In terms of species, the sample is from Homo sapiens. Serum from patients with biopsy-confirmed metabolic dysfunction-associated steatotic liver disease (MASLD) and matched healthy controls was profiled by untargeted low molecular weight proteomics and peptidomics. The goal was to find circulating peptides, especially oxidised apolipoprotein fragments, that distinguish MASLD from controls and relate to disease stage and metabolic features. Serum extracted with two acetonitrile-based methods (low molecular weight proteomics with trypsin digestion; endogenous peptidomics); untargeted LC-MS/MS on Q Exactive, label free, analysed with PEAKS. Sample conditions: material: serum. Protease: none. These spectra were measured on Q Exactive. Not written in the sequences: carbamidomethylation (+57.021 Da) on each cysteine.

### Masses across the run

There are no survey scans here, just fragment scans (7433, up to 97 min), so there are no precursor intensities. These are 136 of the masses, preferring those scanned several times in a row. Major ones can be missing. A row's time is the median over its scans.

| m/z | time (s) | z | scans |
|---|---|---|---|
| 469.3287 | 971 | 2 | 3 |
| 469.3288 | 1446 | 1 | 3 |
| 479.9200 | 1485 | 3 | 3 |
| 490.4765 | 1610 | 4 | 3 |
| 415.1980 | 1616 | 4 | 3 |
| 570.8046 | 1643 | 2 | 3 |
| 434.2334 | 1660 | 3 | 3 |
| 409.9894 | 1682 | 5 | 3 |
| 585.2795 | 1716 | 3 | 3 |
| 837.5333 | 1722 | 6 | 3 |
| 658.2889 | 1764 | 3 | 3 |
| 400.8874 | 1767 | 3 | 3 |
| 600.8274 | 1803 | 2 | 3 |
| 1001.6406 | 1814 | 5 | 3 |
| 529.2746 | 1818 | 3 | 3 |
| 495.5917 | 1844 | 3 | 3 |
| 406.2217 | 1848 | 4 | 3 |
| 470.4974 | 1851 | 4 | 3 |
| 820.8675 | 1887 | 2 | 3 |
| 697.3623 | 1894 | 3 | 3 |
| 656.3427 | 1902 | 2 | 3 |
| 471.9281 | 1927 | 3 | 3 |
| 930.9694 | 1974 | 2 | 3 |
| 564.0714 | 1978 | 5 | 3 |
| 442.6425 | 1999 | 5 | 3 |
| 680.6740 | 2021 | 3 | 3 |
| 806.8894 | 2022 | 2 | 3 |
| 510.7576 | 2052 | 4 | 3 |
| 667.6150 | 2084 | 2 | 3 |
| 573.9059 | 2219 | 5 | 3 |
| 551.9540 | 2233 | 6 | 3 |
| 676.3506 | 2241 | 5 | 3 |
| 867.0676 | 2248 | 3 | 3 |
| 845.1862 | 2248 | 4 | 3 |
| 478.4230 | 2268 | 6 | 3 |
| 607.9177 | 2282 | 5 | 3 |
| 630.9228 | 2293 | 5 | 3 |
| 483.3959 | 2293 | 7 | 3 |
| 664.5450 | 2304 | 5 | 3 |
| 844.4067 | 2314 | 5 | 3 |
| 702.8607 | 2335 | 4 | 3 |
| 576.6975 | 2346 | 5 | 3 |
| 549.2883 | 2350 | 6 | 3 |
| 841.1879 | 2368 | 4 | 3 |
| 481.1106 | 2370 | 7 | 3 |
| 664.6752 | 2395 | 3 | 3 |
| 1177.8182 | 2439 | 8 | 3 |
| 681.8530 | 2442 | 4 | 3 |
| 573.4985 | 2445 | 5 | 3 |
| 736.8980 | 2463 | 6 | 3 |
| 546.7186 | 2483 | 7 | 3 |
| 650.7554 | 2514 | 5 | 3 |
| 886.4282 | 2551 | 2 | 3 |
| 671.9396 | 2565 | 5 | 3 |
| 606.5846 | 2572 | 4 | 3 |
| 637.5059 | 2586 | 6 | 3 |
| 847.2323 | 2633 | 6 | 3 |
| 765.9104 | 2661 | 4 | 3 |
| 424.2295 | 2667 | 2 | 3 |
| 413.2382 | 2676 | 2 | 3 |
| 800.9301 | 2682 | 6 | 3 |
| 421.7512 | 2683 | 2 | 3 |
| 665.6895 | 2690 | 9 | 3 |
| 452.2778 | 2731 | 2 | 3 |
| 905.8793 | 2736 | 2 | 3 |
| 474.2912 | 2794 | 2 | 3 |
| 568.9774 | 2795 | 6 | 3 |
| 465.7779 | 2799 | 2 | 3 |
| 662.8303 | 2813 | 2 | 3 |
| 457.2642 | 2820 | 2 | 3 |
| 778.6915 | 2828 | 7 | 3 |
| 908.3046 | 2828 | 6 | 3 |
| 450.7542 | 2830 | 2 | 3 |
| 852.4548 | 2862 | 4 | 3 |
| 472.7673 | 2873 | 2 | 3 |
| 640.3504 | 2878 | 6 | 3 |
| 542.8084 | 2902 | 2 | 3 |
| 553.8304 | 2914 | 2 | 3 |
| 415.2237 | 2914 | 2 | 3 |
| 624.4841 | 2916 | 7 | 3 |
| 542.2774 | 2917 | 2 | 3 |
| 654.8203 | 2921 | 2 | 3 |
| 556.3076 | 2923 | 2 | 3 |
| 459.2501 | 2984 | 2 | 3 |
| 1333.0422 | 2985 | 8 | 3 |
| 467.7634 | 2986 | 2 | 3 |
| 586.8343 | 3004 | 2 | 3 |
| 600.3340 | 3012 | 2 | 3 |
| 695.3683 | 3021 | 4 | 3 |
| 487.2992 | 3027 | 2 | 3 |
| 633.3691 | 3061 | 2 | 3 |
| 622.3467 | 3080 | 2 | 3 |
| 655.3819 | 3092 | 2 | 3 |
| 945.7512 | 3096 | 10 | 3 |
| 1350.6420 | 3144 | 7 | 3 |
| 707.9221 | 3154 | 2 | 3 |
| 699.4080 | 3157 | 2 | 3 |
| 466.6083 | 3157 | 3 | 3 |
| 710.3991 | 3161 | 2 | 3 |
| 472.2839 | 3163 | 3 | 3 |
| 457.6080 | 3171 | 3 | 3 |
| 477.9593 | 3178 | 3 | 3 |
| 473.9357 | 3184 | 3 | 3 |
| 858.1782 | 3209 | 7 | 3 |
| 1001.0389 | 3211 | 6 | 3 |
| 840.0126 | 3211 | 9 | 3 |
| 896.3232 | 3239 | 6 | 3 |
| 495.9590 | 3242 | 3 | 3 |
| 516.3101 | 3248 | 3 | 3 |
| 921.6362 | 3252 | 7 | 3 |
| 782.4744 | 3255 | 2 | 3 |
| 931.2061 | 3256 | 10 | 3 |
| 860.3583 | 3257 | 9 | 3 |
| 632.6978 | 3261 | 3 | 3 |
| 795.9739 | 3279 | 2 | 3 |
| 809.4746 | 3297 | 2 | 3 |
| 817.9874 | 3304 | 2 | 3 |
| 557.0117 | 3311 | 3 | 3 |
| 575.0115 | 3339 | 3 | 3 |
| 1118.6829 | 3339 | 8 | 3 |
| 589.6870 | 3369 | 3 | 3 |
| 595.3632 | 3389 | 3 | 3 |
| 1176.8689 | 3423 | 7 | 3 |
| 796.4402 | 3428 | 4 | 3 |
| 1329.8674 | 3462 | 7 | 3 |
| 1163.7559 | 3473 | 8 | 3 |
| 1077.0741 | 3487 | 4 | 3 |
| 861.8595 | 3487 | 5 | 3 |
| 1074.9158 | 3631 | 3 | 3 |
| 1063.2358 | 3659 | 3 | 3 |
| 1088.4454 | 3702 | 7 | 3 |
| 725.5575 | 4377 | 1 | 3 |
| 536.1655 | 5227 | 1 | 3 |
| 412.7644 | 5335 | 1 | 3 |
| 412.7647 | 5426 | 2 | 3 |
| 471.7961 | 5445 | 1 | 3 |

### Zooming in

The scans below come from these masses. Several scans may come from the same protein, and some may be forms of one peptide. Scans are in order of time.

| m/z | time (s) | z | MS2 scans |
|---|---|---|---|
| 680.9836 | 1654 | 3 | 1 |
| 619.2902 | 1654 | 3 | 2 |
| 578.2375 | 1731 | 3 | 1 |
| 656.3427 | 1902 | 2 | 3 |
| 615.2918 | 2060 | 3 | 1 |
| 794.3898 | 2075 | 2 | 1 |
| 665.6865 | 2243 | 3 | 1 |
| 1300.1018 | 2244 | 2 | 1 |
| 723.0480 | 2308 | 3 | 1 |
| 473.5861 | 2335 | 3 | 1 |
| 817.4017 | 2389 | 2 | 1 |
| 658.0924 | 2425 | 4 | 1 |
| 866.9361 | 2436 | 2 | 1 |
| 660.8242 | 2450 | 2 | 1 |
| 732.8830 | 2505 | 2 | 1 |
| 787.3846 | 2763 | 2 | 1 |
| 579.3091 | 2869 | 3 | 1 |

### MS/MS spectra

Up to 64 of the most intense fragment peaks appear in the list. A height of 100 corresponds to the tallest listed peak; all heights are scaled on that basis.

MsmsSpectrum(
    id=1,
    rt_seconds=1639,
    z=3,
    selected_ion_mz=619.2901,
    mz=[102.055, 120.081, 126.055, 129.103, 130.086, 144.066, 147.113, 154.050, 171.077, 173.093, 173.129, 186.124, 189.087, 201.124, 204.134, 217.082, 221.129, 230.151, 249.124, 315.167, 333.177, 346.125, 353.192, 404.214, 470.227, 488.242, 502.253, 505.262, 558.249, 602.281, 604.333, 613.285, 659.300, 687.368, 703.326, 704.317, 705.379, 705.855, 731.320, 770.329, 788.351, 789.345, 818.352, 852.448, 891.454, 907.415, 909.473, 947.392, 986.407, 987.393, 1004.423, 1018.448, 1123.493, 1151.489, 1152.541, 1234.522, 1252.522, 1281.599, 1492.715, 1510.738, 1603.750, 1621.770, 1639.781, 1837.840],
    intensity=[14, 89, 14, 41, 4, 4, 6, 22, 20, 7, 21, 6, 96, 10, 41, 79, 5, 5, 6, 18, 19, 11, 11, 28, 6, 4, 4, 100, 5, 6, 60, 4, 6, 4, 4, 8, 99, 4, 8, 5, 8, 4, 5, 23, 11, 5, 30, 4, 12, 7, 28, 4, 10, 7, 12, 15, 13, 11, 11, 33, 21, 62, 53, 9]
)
Top candidate: SEETKENEGFTVTAEGK, 0.99
Marked peaks: 102.055 imm E, 120.081 imm F, 129.103 y1-18, 130.086 y1-17, 147.113 y1, 173.093 internal-TA, 173.129 internal-TV-28, 186.124 y2-18, 189.087 a2, 201.124 internal-TV, 204.134 y2, 217.082 b2, 221.129 internal-FT-28, 230.151 internal-TK, 249.124 internal-FT, 315.167 y3-18, 333.177 y3, 346.125 b3, 353.192 y7^2, 404.214 y4, 505.262 y5, 604.333 y6, 613.285 parent-18^3, 687.368 y7-18, 704.317 b6, 705.379 y7, 818.352 b7, 852.448 y8, 891.454 y9-18, 909.473 y9, 947.392 b8, 986.407 b9-18, 987.393 b9-17, 1004.423 b9, 1123.493 a10, 1151.489 b10, 1234.522 b11-18, 1252.522 b11, 1281.599 y12, 1510.738 y14, 1621.770 y15-18, 1639.781 y15

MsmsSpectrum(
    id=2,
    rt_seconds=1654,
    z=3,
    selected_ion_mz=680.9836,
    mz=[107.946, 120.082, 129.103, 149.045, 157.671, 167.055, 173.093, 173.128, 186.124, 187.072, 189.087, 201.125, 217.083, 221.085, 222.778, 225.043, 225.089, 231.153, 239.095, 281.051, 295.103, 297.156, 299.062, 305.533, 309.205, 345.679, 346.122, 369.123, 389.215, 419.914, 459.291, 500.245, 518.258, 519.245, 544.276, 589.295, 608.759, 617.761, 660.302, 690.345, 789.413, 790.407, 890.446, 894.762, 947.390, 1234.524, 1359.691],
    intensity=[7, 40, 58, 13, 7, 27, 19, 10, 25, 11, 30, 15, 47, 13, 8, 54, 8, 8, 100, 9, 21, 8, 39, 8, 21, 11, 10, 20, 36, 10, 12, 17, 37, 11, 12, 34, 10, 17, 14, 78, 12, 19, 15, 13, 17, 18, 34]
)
Relative to scan 1, the neutral mass is about 185.08 Da heavier. Recurring here: that scan's b2, b3 and b8. Moved by the same mass: that scan's y2 to 389.215 (y4 here), y3 to 518.258 (y5 here), y4 to 589.295 (y6 here), y5 to 690.345 (y7 here), y6 to 789.413 (y8 here).
Top candidate: SEETKENEGFTVTAEGKGQ, 0.99
Marked peaks: 120.082 imm F, 173.093 internal-TA, 173.128 internal-TV-28, 186.124 internal-GK, 187.072 y2-17, 189.087 a2, 201.125 internal-TV, 217.083 b2, 345.679 y7^2, 346.122 b3, 389.215 y4, 500.245 y5-18, 518.258 y5, 589.295 y6, 617.761 b11-18^2, 690.345 y7, 789.413 y8, 947.390 b8, 1234.524 b11-18

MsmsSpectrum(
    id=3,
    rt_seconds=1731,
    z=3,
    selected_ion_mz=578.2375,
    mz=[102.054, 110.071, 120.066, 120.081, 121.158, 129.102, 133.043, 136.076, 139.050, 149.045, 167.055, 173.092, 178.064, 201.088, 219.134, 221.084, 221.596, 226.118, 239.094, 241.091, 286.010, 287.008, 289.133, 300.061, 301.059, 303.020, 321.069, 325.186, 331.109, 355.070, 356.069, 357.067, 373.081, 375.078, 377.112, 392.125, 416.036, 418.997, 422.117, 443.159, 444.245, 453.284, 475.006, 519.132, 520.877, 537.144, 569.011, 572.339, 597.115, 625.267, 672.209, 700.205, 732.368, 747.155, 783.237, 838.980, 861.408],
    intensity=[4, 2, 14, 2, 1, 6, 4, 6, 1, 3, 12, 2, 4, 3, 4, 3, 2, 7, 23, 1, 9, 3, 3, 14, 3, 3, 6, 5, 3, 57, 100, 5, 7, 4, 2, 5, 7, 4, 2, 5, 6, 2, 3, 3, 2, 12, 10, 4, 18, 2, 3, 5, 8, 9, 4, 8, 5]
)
Top candidate: CCTDYTAECKPQVT, 0.99
Marked peaks: 102.054 y1-18, 120.066 y1, 133.043 a1, 136.076 imm Y, 219.134 y2, 321.069 b2, 422.117 b3, 444.245 y4, 519.132 b4-18, 537.144 b4, 572.339 y5, 672.209 a5, 700.205 b5, 732.368 y6, 783.237 b6-18, 861.408 y7

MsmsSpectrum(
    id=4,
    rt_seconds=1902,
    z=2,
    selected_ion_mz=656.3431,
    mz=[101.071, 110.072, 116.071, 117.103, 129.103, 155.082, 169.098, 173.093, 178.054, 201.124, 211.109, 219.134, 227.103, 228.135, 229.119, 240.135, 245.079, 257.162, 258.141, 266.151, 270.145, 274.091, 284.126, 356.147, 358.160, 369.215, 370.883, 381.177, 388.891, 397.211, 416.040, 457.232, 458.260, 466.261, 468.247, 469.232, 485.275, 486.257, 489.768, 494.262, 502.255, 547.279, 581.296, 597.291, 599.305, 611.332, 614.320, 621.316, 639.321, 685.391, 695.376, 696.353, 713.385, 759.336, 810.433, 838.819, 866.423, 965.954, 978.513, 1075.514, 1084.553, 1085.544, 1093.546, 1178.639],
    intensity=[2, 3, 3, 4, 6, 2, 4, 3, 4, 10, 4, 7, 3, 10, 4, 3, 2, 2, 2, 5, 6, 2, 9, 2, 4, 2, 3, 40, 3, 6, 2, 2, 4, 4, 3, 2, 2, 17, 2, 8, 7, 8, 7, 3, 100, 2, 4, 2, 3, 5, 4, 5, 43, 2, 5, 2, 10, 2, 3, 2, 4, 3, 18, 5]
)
Top candidate: VQKEDIPPADLS, 0.99
Marked peaks: 101.071 imm Q, 169.098 internal-PA, 201.124 y2-18, 211.109 b2-17, 219.134 y2, 228.135 b2, 229.119 internal-DI, 245.079 internal-ED, 257.162 internal-QK, 266.151 internal-PPA, 284.126 internal-PAD, 358.160 internal-EDI, 381.177 internal-PPAD, 397.211 b7-17^2, 468.247 b4-17, 485.275 b4, 486.257 internal-KEDI, 489.768 b9^2, 494.262 internal-PPADL, 502.255 y5, 547.279 b10^2, 581.296 y6-18, 599.305 y6, 685.391 a6, 695.376 b6-18, 696.353 b6-17, 713.385 b6, 810.433 b7, 1084.553 y10, 1093.546 b10

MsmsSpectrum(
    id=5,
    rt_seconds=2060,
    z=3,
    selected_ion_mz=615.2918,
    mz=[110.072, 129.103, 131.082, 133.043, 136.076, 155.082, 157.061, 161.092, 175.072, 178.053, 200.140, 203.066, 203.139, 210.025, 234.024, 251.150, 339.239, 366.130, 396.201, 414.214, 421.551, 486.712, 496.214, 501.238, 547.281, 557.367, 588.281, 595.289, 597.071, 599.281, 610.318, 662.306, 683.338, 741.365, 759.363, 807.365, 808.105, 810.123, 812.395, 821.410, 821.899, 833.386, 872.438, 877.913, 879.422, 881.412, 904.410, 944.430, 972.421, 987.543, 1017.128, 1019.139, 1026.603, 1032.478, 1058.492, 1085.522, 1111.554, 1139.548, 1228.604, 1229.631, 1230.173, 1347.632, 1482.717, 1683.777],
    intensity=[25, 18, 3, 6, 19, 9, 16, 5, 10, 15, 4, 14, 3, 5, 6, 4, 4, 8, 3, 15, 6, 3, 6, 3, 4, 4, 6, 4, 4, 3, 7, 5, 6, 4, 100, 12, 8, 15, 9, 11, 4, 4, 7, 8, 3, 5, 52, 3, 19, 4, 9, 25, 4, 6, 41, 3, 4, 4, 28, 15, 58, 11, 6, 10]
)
Top candidate: SDYIHPVCLPDRETAA, 0.99
Marked peaks: 110.072 imm H, 133.043 imm C(cam), 136.076 imm Y, 161.092 y2, 175.072 a2, 203.066 b2, 251.150 internal-IH, 366.130 b3, 414.214 internal-YIH, 486.712 b8^2, 547.281 y5, 599.281 internal-PDRET, 662.306 y6, 683.338 y12^2, 741.365 y7-18, 759.363 y7, 812.395 b7, 821.410 y14^2, 833.386 b14-18^2, 872.438 y8, 877.913 b15^2, 944.430 a8, 972.421 b8, 1032.478 y9, 1085.522 b9, 1228.604 y11, 1347.632 y12-18, 1683.777 b14

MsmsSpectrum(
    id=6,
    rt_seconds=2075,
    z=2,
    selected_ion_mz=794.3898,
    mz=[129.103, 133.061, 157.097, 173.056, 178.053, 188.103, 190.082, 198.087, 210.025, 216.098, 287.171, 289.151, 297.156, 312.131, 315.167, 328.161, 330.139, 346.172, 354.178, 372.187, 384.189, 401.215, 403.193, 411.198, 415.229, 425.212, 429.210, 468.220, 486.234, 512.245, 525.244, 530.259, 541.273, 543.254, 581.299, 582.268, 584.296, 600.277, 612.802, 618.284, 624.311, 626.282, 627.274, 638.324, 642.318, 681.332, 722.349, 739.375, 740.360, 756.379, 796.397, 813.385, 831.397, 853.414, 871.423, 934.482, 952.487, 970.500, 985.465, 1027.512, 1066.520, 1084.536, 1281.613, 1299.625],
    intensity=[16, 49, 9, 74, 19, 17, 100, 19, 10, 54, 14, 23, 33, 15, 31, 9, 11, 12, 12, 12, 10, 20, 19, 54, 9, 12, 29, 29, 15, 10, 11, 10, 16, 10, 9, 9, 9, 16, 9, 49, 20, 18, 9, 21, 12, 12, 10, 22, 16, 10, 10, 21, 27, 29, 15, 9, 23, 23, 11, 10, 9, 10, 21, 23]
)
Top candidate: NTVGGTGGIGGVGGTGGVGN, 0.99
Marked peaks: 129.103 internal-VG-28, 133.061 y1, 157.097 internal-VG, 173.056 y2-17, 188.103 a2, 190.082 y2, 198.087 b2-18, 216.098 b2, 287.171 a3, 289.151 y3, 297.156 b3-18, 315.167 b3, 328.161 y4-18, 346.172 y4, 354.178 b4-18, 372.187 b4, 401.215 a5, 403.193 y5, 411.198 b5-18, 429.210 b5, 486.234 y6-18, 512.245 b6-18, 530.259 b6, 543.254 y7-18, 600.277 y8-18, 618.284 y8, 627.274 b8-17, 739.375 b9-18, 740.360 b9-17, 796.397 b10-18, 813.385 y11-18, 831.397 y11, 853.414 b11-18, 871.423 b11, 952.487 b12-18, 970.500 b12, 1027.512 b13, 1066.520 b14-18, 1084.536 b14, 1281.613 b17-18, 1299.625 b17

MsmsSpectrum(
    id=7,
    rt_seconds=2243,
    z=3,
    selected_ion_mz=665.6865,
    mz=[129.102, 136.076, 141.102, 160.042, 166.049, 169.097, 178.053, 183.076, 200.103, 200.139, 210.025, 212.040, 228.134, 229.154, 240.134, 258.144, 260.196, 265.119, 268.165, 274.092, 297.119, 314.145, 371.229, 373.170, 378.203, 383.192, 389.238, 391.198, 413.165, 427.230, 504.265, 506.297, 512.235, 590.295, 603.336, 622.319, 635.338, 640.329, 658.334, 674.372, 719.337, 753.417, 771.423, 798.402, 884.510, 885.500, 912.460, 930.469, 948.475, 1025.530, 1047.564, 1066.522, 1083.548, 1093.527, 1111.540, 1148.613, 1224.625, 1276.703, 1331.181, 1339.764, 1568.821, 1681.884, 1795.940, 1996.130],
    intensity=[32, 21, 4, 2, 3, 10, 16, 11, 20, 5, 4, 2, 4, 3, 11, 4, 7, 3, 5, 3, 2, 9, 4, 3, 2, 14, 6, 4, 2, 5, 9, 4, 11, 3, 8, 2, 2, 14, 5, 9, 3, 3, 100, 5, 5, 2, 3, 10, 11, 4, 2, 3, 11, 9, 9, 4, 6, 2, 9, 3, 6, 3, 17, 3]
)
Top candidate: AQNLYEKTYLPAVDEKL, 0.99
Marked peaks: 136.076 imm Y, 141.102 internal-PA-28, 169.097 internal-PA, 183.076 b2-17, 200.103 b2, 200.139 internal-NL-28, 228.134 internal-NL, 240.134 internal-EK-18, 258.144 internal-EK, 260.196 y2, 265.119 internal-TY, 268.165 internal-PAV, 297.119 b3-17, 314.145 b3, 371.229 y3-18, 373.170 internal-DEK, 378.203 internal-TYL, 383.192 internal-PAVD, 389.238 y3, 391.198 internal-NLY, 427.230 b4, 504.265 y4, 506.297 internal-KTYL, 512.235 internal-PAVDE, 590.295 b5, 603.336 y5, 640.329 internal-PAVDEK, 674.372 y6, 719.337 b6, 753.417 y7-18, 771.423 y7, 884.510 y8, 930.469 b8-18, 948.475 b8, 1047.564 y9, 1083.548 a9, 1093.527 b9-18, 1111.540 b9, 1148.613 y10, 1224.625 b10, 1276.703 y11, 1568.821 y13, 1681.884 y14, 1795.940 y15

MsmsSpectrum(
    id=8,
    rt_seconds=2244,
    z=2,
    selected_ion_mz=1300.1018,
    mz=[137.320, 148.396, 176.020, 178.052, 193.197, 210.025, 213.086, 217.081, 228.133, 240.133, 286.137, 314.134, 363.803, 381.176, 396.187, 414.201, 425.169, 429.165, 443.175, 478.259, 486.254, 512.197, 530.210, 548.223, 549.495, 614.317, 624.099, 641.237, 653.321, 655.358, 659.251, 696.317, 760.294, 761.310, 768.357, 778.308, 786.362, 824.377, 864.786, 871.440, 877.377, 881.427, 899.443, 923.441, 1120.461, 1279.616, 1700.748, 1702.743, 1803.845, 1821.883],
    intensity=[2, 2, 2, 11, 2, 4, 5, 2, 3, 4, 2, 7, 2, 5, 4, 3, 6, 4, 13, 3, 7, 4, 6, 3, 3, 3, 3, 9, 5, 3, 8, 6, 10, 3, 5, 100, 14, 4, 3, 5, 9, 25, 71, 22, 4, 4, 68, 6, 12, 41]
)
Top candidate: EGVQKEDIPPADLSDQVPDTESET, 0.90
Marked peaks: 213.086 internal-PD, 217.081 internal-DT, 228.133 internal-VQ, 286.137 b3, 314.134 internal-PDT, 381.176 internal-PPAD, 396.187 b4-18, 414.201 b4, 443.175 internal-PDTE, 486.254 internal-KEDI, 530.210 internal-PDTES, 548.223 y5-18, 653.321 b6-18, 659.251 internal-PDTESE, 760.294 y7-18, 768.357 b7-18, 778.308 y7, 786.362 b7, 877.377 y8, 881.427 b8-18, 899.443 b8, 1120.461 y10, 1279.616 b12, 1700.748 y16, 1821.883 b17

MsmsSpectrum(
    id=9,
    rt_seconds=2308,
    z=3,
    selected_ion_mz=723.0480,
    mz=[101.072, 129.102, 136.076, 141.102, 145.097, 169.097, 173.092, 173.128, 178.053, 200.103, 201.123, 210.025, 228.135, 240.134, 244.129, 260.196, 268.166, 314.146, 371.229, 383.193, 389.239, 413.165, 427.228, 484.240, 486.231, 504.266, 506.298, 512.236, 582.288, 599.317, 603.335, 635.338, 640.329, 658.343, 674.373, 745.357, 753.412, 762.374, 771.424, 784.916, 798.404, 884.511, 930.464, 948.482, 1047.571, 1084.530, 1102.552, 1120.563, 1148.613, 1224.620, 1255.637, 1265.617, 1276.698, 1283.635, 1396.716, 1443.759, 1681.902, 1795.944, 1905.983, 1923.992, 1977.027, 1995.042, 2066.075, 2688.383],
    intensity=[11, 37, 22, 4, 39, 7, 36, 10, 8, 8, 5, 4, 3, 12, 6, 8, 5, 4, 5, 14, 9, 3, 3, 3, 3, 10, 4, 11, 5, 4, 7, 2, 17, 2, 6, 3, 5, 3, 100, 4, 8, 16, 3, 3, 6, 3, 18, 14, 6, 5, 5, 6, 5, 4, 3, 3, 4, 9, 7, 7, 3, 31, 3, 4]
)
Compared with scan 7, this peptide measures about 172.08 Da heavier. Shared peaks include scan 7's y5, y6, y7, y8, y9, y10, y14 and y15. Shifted by that mass: that scan's b3 to 486.231 (b5 here), b4 to 599.317 (b6 here), b5 to 762.374 (b7 here), b8 to 1120.563 (b10 here), b9 to 1283.635 (b11 here).
Top candidate: TAAQNLYEKTYLPAVDEKL, 0.99
Marked peaks: 101.072 imm Q, 136.076 imm Y, 141.102 internal-PA-28, 145.097 a2, 169.097 internal-PA, 173.092 b2, 200.103 internal-AQ, 228.135 internal-NL, 244.129 b3, 260.196 y2, 268.166 internal-PAV, 314.146 internal-AQN, 371.229 y3-18, 383.193 internal-PAVD, 389.239 y3, 427.228 internal-AQNL, 486.231 b5, 504.266 y4, 506.298 internal-KTYL, 512.236 internal-PAVDE, 582.288 b6-17, 599.317 b6, 603.335 y5, 640.329 internal-PAVDEK, 674.373 y6, 745.357 b7-17, 753.412 y7-18, 762.374 b7, 771.424 y7, 784.916 y13^2, 884.511 y8, 1047.571 y9, 1102.552 b10-18, 1120.563 b10, 1148.613 y10, 1255.637 a11, 1265.617 b11-18, 1283.635 b11, 1396.716 b12, 1681.902 y14, 1795.944 y15, 1905.983 y16-18, 1923.992 y16, 1977.027 y17-18, 1995.042 y17, 2066.075 y18

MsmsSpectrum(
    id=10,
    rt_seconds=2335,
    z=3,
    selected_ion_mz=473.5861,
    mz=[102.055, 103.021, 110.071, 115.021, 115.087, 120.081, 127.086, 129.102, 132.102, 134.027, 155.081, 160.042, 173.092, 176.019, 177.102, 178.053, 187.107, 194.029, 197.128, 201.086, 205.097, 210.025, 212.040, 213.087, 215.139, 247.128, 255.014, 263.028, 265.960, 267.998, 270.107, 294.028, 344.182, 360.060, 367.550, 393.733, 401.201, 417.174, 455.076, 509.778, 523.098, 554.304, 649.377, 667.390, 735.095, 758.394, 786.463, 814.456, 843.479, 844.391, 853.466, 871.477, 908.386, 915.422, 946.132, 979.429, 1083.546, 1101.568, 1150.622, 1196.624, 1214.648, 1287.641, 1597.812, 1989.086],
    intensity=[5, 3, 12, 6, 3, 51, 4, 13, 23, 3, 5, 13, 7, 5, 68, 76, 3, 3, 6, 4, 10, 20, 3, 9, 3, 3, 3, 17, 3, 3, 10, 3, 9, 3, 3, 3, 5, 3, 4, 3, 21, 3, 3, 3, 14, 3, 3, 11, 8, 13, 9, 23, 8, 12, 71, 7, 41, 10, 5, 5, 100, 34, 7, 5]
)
Top candidate: GFPRGDKLFGPDL, 0.99
Marked peaks: 120.081 imm F, 127.086 internal-GP-28, 132.102 y1, 155.081 internal-GP, 177.102 a2, 205.097 b2, 213.087 internal-PD, 247.128 y2, 270.107 internal-GPD, 344.182 y3, 401.201 y4, 417.174 internal-FGPD, 509.778 b9^2, 554.304 internal-PRGDK, 667.390 internal-PRGDKL, 758.394 b7, 843.479 a8, 853.466 b8-18, 871.477 b8, 1214.648 y11, 1287.641 b12

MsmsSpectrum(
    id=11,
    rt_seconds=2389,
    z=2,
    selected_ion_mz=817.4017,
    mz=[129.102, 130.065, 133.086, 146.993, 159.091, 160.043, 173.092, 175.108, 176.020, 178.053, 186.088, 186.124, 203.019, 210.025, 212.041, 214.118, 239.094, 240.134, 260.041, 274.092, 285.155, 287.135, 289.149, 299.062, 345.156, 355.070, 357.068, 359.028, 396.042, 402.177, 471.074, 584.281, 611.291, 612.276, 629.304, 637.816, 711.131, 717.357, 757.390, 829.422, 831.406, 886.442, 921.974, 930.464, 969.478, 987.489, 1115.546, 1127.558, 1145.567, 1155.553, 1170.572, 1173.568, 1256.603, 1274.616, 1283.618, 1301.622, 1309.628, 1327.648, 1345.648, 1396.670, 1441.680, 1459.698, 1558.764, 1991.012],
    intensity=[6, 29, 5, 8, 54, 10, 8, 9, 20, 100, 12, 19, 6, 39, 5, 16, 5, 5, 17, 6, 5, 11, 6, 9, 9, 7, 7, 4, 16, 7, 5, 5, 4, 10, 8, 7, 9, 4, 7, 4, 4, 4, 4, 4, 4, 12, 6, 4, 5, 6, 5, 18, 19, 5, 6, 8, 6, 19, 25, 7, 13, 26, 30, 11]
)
Top candidate: TGWGNLKETWTANVG, 0.99
Marked peaks: 159.091 imm W, 175.108 y2, 285.155 internal-GNL, 287.135 internal-TAN, 289.149 y3, 345.156 b3, 402.177 b4, 611.291 b6-18, 612.276 b6-17, 629.304 b6, 637.816 b11^2, 886.442 b8, 969.478 b9-18, 987.489 b9, 1145.567 a10, 1155.553 b10-18, 1173.568 b10, 1256.603 b11-18, 1274.616 b11, 1327.648 b12-18, 1345.648 b12, 1441.680 b13-18, 1459.698 b13, 1558.764 b14

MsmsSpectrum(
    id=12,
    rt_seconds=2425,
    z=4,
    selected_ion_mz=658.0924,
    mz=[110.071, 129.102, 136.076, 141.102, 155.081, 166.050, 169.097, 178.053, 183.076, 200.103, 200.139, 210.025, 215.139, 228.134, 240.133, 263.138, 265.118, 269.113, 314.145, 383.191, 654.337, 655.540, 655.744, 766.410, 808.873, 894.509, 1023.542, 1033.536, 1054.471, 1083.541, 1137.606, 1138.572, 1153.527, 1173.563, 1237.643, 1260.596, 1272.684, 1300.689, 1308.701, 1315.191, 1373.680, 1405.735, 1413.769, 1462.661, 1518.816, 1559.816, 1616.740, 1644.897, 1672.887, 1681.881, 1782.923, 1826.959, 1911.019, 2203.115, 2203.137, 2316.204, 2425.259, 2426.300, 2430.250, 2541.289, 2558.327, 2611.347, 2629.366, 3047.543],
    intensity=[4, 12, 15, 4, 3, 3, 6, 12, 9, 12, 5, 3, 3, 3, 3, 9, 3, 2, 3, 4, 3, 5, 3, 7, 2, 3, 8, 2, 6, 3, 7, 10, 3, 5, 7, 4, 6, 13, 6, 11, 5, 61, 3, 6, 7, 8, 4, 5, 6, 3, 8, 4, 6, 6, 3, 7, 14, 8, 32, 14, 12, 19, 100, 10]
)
Relative to scan 7, the neutral mass is about 634.30 Da heavier. Shared peaks include that scan's b2 and b3. Moved by the same mass: that scan's y2 to 894.509 (y7 here), y3 to 1023.542 (y8 here), y4 to 1138.572 (y9 here), y5 to 1237.643 (y10 here), y7 to 1405.735 (y12 here).
Top candidate: AQNLYEKTYLPAVDEKLRDLYS, 0.99
Marked peaks: 136.076 imm Y, 141.102 internal-PA-28, 169.097 internal-PA, 183.076 b2-17, 200.103 b2, 200.139 internal-NL-28, 228.134 internal-NL, 265.118 internal-TY, 269.113 y2, 314.145 b3, 383.191 internal-PAVD, 766.410 y6, 894.509 y7, 1023.542 y8, 1138.572 y9, 1237.643 y10, 1405.735 y12, 1518.816 y13, 1681.881 y14, 1782.923 y15, 1911.019 y16, 2203.137 y18, 2316.204 y19, 2430.250 y20, 2541.289 y21-17, 2558.327 y21, 2629.366 parent

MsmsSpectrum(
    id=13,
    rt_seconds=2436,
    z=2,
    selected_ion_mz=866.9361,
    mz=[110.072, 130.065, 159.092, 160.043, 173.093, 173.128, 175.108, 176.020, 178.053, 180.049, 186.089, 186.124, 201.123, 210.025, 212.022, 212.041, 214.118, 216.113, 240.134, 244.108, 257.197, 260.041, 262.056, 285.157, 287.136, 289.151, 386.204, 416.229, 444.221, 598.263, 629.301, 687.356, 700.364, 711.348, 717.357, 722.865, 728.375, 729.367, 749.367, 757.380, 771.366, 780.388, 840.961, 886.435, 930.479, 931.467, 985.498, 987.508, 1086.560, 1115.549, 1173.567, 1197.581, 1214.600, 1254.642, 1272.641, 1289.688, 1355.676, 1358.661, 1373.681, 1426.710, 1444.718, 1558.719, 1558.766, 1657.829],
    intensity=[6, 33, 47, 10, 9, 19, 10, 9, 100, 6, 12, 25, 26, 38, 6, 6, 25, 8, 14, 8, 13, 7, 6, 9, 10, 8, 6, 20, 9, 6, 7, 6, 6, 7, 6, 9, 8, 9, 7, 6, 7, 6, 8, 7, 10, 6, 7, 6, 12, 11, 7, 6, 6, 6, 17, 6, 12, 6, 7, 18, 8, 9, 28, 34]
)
Compared with scan 11, the neutral mass is about 99.07 Da heavier. Shared peaks include that scan's y2 and y3. Moved by the same mass: that scan's b3 to 444.221 (b4 here), b6 to 728.375 (b7 here), b8 to 985.498 (b9 here), b9 to 1086.560 (b10 here), b10 to 1272.641 (b11 here).
Top candidate: VTGWGNLKETWTANVG, 0.99
Marked peaks: 159.092 imm W, 173.093 internal-TA, 173.128 a2, 175.108 y2, 186.089 internal-AN, 186.124 internal-NV-28, 201.123 b2, 214.118 internal-NV, 216.113 internal-GW-28, 240.134 b3-18, 244.108 internal-GW, 285.157 internal-GNL, 287.136 internal-TAN, 289.151 y3, 386.204 internal-TANV, 416.229 a4, 444.221 b4, 598.263 b6-17, 629.301 y6-18, 687.356 b12^2, 711.348 b7-17, 722.865 b13^2, 728.375 b7, 729.367 y13-18^2, 771.366 b14-17^2, 985.498 b9, 987.508 y9-18, 1086.560 b10, 1214.600 y11-18, 1254.642 b11-18, 1272.641 b11, 1355.676 b12-18, 1373.681 b12, 1426.710 b13-18, 1444.718 b13, 1558.766 b14, 1657.829 b15

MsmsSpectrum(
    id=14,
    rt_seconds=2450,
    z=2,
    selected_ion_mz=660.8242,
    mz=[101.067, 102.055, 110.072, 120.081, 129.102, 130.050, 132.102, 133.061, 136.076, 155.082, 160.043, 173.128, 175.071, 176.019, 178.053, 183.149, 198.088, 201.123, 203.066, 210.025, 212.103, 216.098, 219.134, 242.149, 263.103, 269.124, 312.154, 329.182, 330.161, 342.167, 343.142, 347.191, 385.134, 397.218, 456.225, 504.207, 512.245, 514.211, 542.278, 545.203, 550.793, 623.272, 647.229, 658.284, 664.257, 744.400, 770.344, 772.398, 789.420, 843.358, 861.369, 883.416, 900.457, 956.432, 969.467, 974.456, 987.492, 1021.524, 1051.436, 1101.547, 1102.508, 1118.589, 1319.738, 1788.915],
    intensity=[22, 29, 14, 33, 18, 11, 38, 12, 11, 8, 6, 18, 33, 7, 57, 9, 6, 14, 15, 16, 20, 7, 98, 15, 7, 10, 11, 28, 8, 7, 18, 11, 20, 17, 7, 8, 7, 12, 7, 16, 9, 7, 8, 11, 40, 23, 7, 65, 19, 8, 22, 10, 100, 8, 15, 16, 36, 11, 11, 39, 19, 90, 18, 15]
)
Top candidate: DSPGNKDFLQSL, 0.99
Marked peaks: 120.081 imm F, 132.102 y1, 175.071 a2, 201.123 y2-18, 203.066 b2, 219.134 y2, 269.124 internal-PGN, 329.182 y3-18, 330.161 y3-17, 347.191 y3, 397.218 internal-PGNK, 512.245 internal-PGNKD, 550.793 y10-18^2, 843.358 b8-18, 861.369 b8, 956.432 b9-18, 974.456 b9, 1021.524 y9, 1101.547 y10-17, 1102.508 b10, 1118.589 y10

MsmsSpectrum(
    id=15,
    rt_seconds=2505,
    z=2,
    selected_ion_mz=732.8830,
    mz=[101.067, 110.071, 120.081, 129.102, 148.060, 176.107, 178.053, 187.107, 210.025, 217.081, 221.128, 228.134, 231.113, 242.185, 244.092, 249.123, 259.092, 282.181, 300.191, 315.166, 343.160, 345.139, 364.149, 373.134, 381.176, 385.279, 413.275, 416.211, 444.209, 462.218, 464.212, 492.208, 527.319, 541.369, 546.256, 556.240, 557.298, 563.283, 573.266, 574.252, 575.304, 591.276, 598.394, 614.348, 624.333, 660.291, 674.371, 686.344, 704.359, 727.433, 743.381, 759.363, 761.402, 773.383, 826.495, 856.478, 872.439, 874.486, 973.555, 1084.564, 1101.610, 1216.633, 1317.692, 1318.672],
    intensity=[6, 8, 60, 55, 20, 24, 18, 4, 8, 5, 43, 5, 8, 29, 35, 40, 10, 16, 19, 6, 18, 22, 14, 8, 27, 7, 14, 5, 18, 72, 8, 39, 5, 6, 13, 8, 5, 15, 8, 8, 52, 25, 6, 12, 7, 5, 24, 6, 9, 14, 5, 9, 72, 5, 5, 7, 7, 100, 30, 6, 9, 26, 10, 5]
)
Top candidate: FTDQVLSVLKGEE, 0.99
Marked peaks: 120.081 imm F, 148.060 y1, 187.107 internal-SV, 217.081 internal-TD, 221.128 a2, 228.134 internal-QV, 231.113 b2-18, 242.185 internal-LK, 244.092 internal-DQ, 249.123 b2, 259.092 y2-18, 282.181 internal-VLS-18, 300.191 internal-VLS, 315.166 internal-KGE, 343.160 internal-DQV, 345.139 internal-TDQ, 364.149 b3, 413.275 internal-LSVL, 444.209 y4-18, 462.218 y4, 464.212 a4, 492.208 b4, 563.283 a5, 573.266 b5-18, 574.252 b5-17, 575.304 y5, 591.276 b5, 674.371 y6, 686.344 b6-18, 704.359 b6, 761.402 y7, 773.383 b7-18, 856.478 y8-18, 874.486 y8, 973.555 y9, 1101.610 y10, 1216.633 y11, 1317.692 b12

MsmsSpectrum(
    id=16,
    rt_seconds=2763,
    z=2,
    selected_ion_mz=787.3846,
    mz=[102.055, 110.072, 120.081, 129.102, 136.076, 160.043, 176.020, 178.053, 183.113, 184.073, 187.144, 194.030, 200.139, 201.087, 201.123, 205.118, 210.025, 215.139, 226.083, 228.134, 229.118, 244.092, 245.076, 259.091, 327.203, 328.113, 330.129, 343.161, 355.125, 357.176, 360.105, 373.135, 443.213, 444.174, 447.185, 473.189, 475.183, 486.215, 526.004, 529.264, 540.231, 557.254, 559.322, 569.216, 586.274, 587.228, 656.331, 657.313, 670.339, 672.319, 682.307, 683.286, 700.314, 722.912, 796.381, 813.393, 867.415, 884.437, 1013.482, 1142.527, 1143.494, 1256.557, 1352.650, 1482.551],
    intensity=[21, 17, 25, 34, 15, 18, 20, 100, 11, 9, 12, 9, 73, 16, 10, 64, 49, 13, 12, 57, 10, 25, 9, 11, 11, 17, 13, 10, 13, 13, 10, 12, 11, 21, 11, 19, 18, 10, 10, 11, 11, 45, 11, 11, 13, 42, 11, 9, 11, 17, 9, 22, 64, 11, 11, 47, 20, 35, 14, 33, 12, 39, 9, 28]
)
Top candidate: NLDEDIIAEENIVS, 0.99
Marked peaks: 102.055 imm E, 200.139 a2, 201.087 internal-AE, 201.123 internal-LD-28, 205.118 y2, 226.083 internal-EN-18, 228.134 b2, 229.118 internal-LD, 244.092 internal-EN, 245.076 internal-DE, 259.091 internal-EE, 327.203 internal-NIV, 330.129 internal-AEE, 343.161 b3, 355.125 internal-EEN-18, 357.176 internal-ENI, 360.105 internal-DED, 373.135 internal-EEN, 443.213 internal-IAEE, 444.174 internal-AEEN, 473.189 internal-LDED, 569.216 b5-18, 587.228 b5, 672.319 y6-18, 682.307 b6-18, 683.286 b6-17, 700.314 b6, 796.381 b7-17, 813.393 b7, 867.415 b8-17, 884.437 b8, 1013.482 b9, 1142.527 b10, 1256.557 b11

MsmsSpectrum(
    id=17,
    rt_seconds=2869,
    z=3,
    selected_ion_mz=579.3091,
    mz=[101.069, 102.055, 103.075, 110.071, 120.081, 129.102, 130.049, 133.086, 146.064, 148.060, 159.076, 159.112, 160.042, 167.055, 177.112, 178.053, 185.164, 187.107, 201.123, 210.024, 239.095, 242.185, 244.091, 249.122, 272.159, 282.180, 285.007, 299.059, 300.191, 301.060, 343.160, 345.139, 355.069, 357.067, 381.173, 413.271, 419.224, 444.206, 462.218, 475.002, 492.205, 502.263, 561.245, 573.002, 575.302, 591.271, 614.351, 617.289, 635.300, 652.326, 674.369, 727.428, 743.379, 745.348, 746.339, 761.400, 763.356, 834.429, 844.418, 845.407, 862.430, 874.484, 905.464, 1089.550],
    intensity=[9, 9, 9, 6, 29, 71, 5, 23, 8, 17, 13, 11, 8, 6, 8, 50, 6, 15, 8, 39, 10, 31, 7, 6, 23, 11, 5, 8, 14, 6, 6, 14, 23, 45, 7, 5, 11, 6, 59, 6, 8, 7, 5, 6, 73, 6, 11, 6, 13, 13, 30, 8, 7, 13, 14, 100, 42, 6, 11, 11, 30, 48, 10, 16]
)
Relative to scan 15, this peptide measures about 271.15 Da heavier. The peaks in common include that scan's y1, y4, y5, y6, y7 and y8. Moved by the same mass: scan 15's b3 to 635.300 (b6 here), b4 to 763.356 (b7 here), b5 to 862.430 (b8 here).
Top candidate: TGIFTDQVLSVLKGEE, 0.99
Marked peaks: 101.069 imm Q, 102.055 imm E, 120.081 imm F, 130.049 y1-18, 148.060 y1, 159.076 b2, 159.112 internal-SV-28, 187.107 internal-SV, 201.123 internal-LS, 242.185 internal-LK, 244.091 internal-DQ, 249.122 internal-FT, 272.159 b3, 282.180 internal-VLS-18, 300.191 internal-VLS, 343.160 internal-DQV, 345.139 internal-TDQ, 419.224 b4, 444.206 y4-18, 462.218 y4, 492.205 internal-FTDQ, 502.263 b5-18, 575.302 y5, 617.289 b6-18, 635.300 b6, 674.369 y6, 745.348 b7-18, 746.339 b7-17, 761.400 y7, 763.356 b7, 834.429 a8, 844.418 b8-18, 845.407 b8-17, 862.430 b8, 874.484 y8

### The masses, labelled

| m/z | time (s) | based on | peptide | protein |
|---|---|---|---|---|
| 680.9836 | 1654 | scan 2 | SEETKENEGFTVTAEGKGQ | C3 |
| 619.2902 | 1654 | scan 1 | SEETKENEGFTVTAEGK | C3 |
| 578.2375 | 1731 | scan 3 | CCTDYTAECKPQVT | VTN |
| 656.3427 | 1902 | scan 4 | VQKEDIPPADLS | C3 |
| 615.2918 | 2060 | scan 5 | SDYIHPVCLPDRETAA | F2 |
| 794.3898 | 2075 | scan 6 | NTVGGTGGIGGVGGTGGVGN | MMRN1 |
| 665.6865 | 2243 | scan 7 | AQNLYEKTYLPAVDEKL | APOC2 |
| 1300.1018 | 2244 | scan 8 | EGVQKEDIPPADLSDQVPDTESET | C3 |
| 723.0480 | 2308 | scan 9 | TAAQNLYEKTYLPAVDEKL | APOC2 |
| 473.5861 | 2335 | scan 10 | GFPRGDKLFGPDL | SERPINF2 |
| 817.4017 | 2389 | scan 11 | TGWGNLKETWTANVG | F2 |
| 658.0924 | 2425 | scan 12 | AQNLYEKTYLPAVDEKLRDLYS | APOC2 |
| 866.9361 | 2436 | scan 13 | VTGWGNLKETWTANVG | F2 |
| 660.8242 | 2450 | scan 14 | DSPGNKDFLQSL | SERPINF2 |
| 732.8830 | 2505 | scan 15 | FTDQVLSVLKGEE | APOC2 |
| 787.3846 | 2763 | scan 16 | NLDEDIIAEENIVS | C3 |
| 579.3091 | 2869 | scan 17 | TGIFTDQVLSVLKGEE | APOC2 |

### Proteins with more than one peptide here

- Scans 1, 2, 4, 8 and 16: 5 peptides of Complement C3 (C3, P01024). These scans cover residues 750-763, 955-978 and 1321-1339 of its 1663 residues.
- Scans 5, 11 and 13: 3 peptides of Prothrombin (F2, P00734). These scans cover residues 475-490 and 501-516 of its 622 residues.
- Scans 7, 9, 12, 15 and 17: 5 peptides of Apolipoprotein C-II (APOC2, P02655). These scans cover residues 53-76 and 86-101 of its 101 residues.
- Scans 10 and 14: 2 peptides of Alpha-2-antiplasmin (SERPINF2, P08697). These scans cover residues 449-460 and 462-474 of its 491 residues.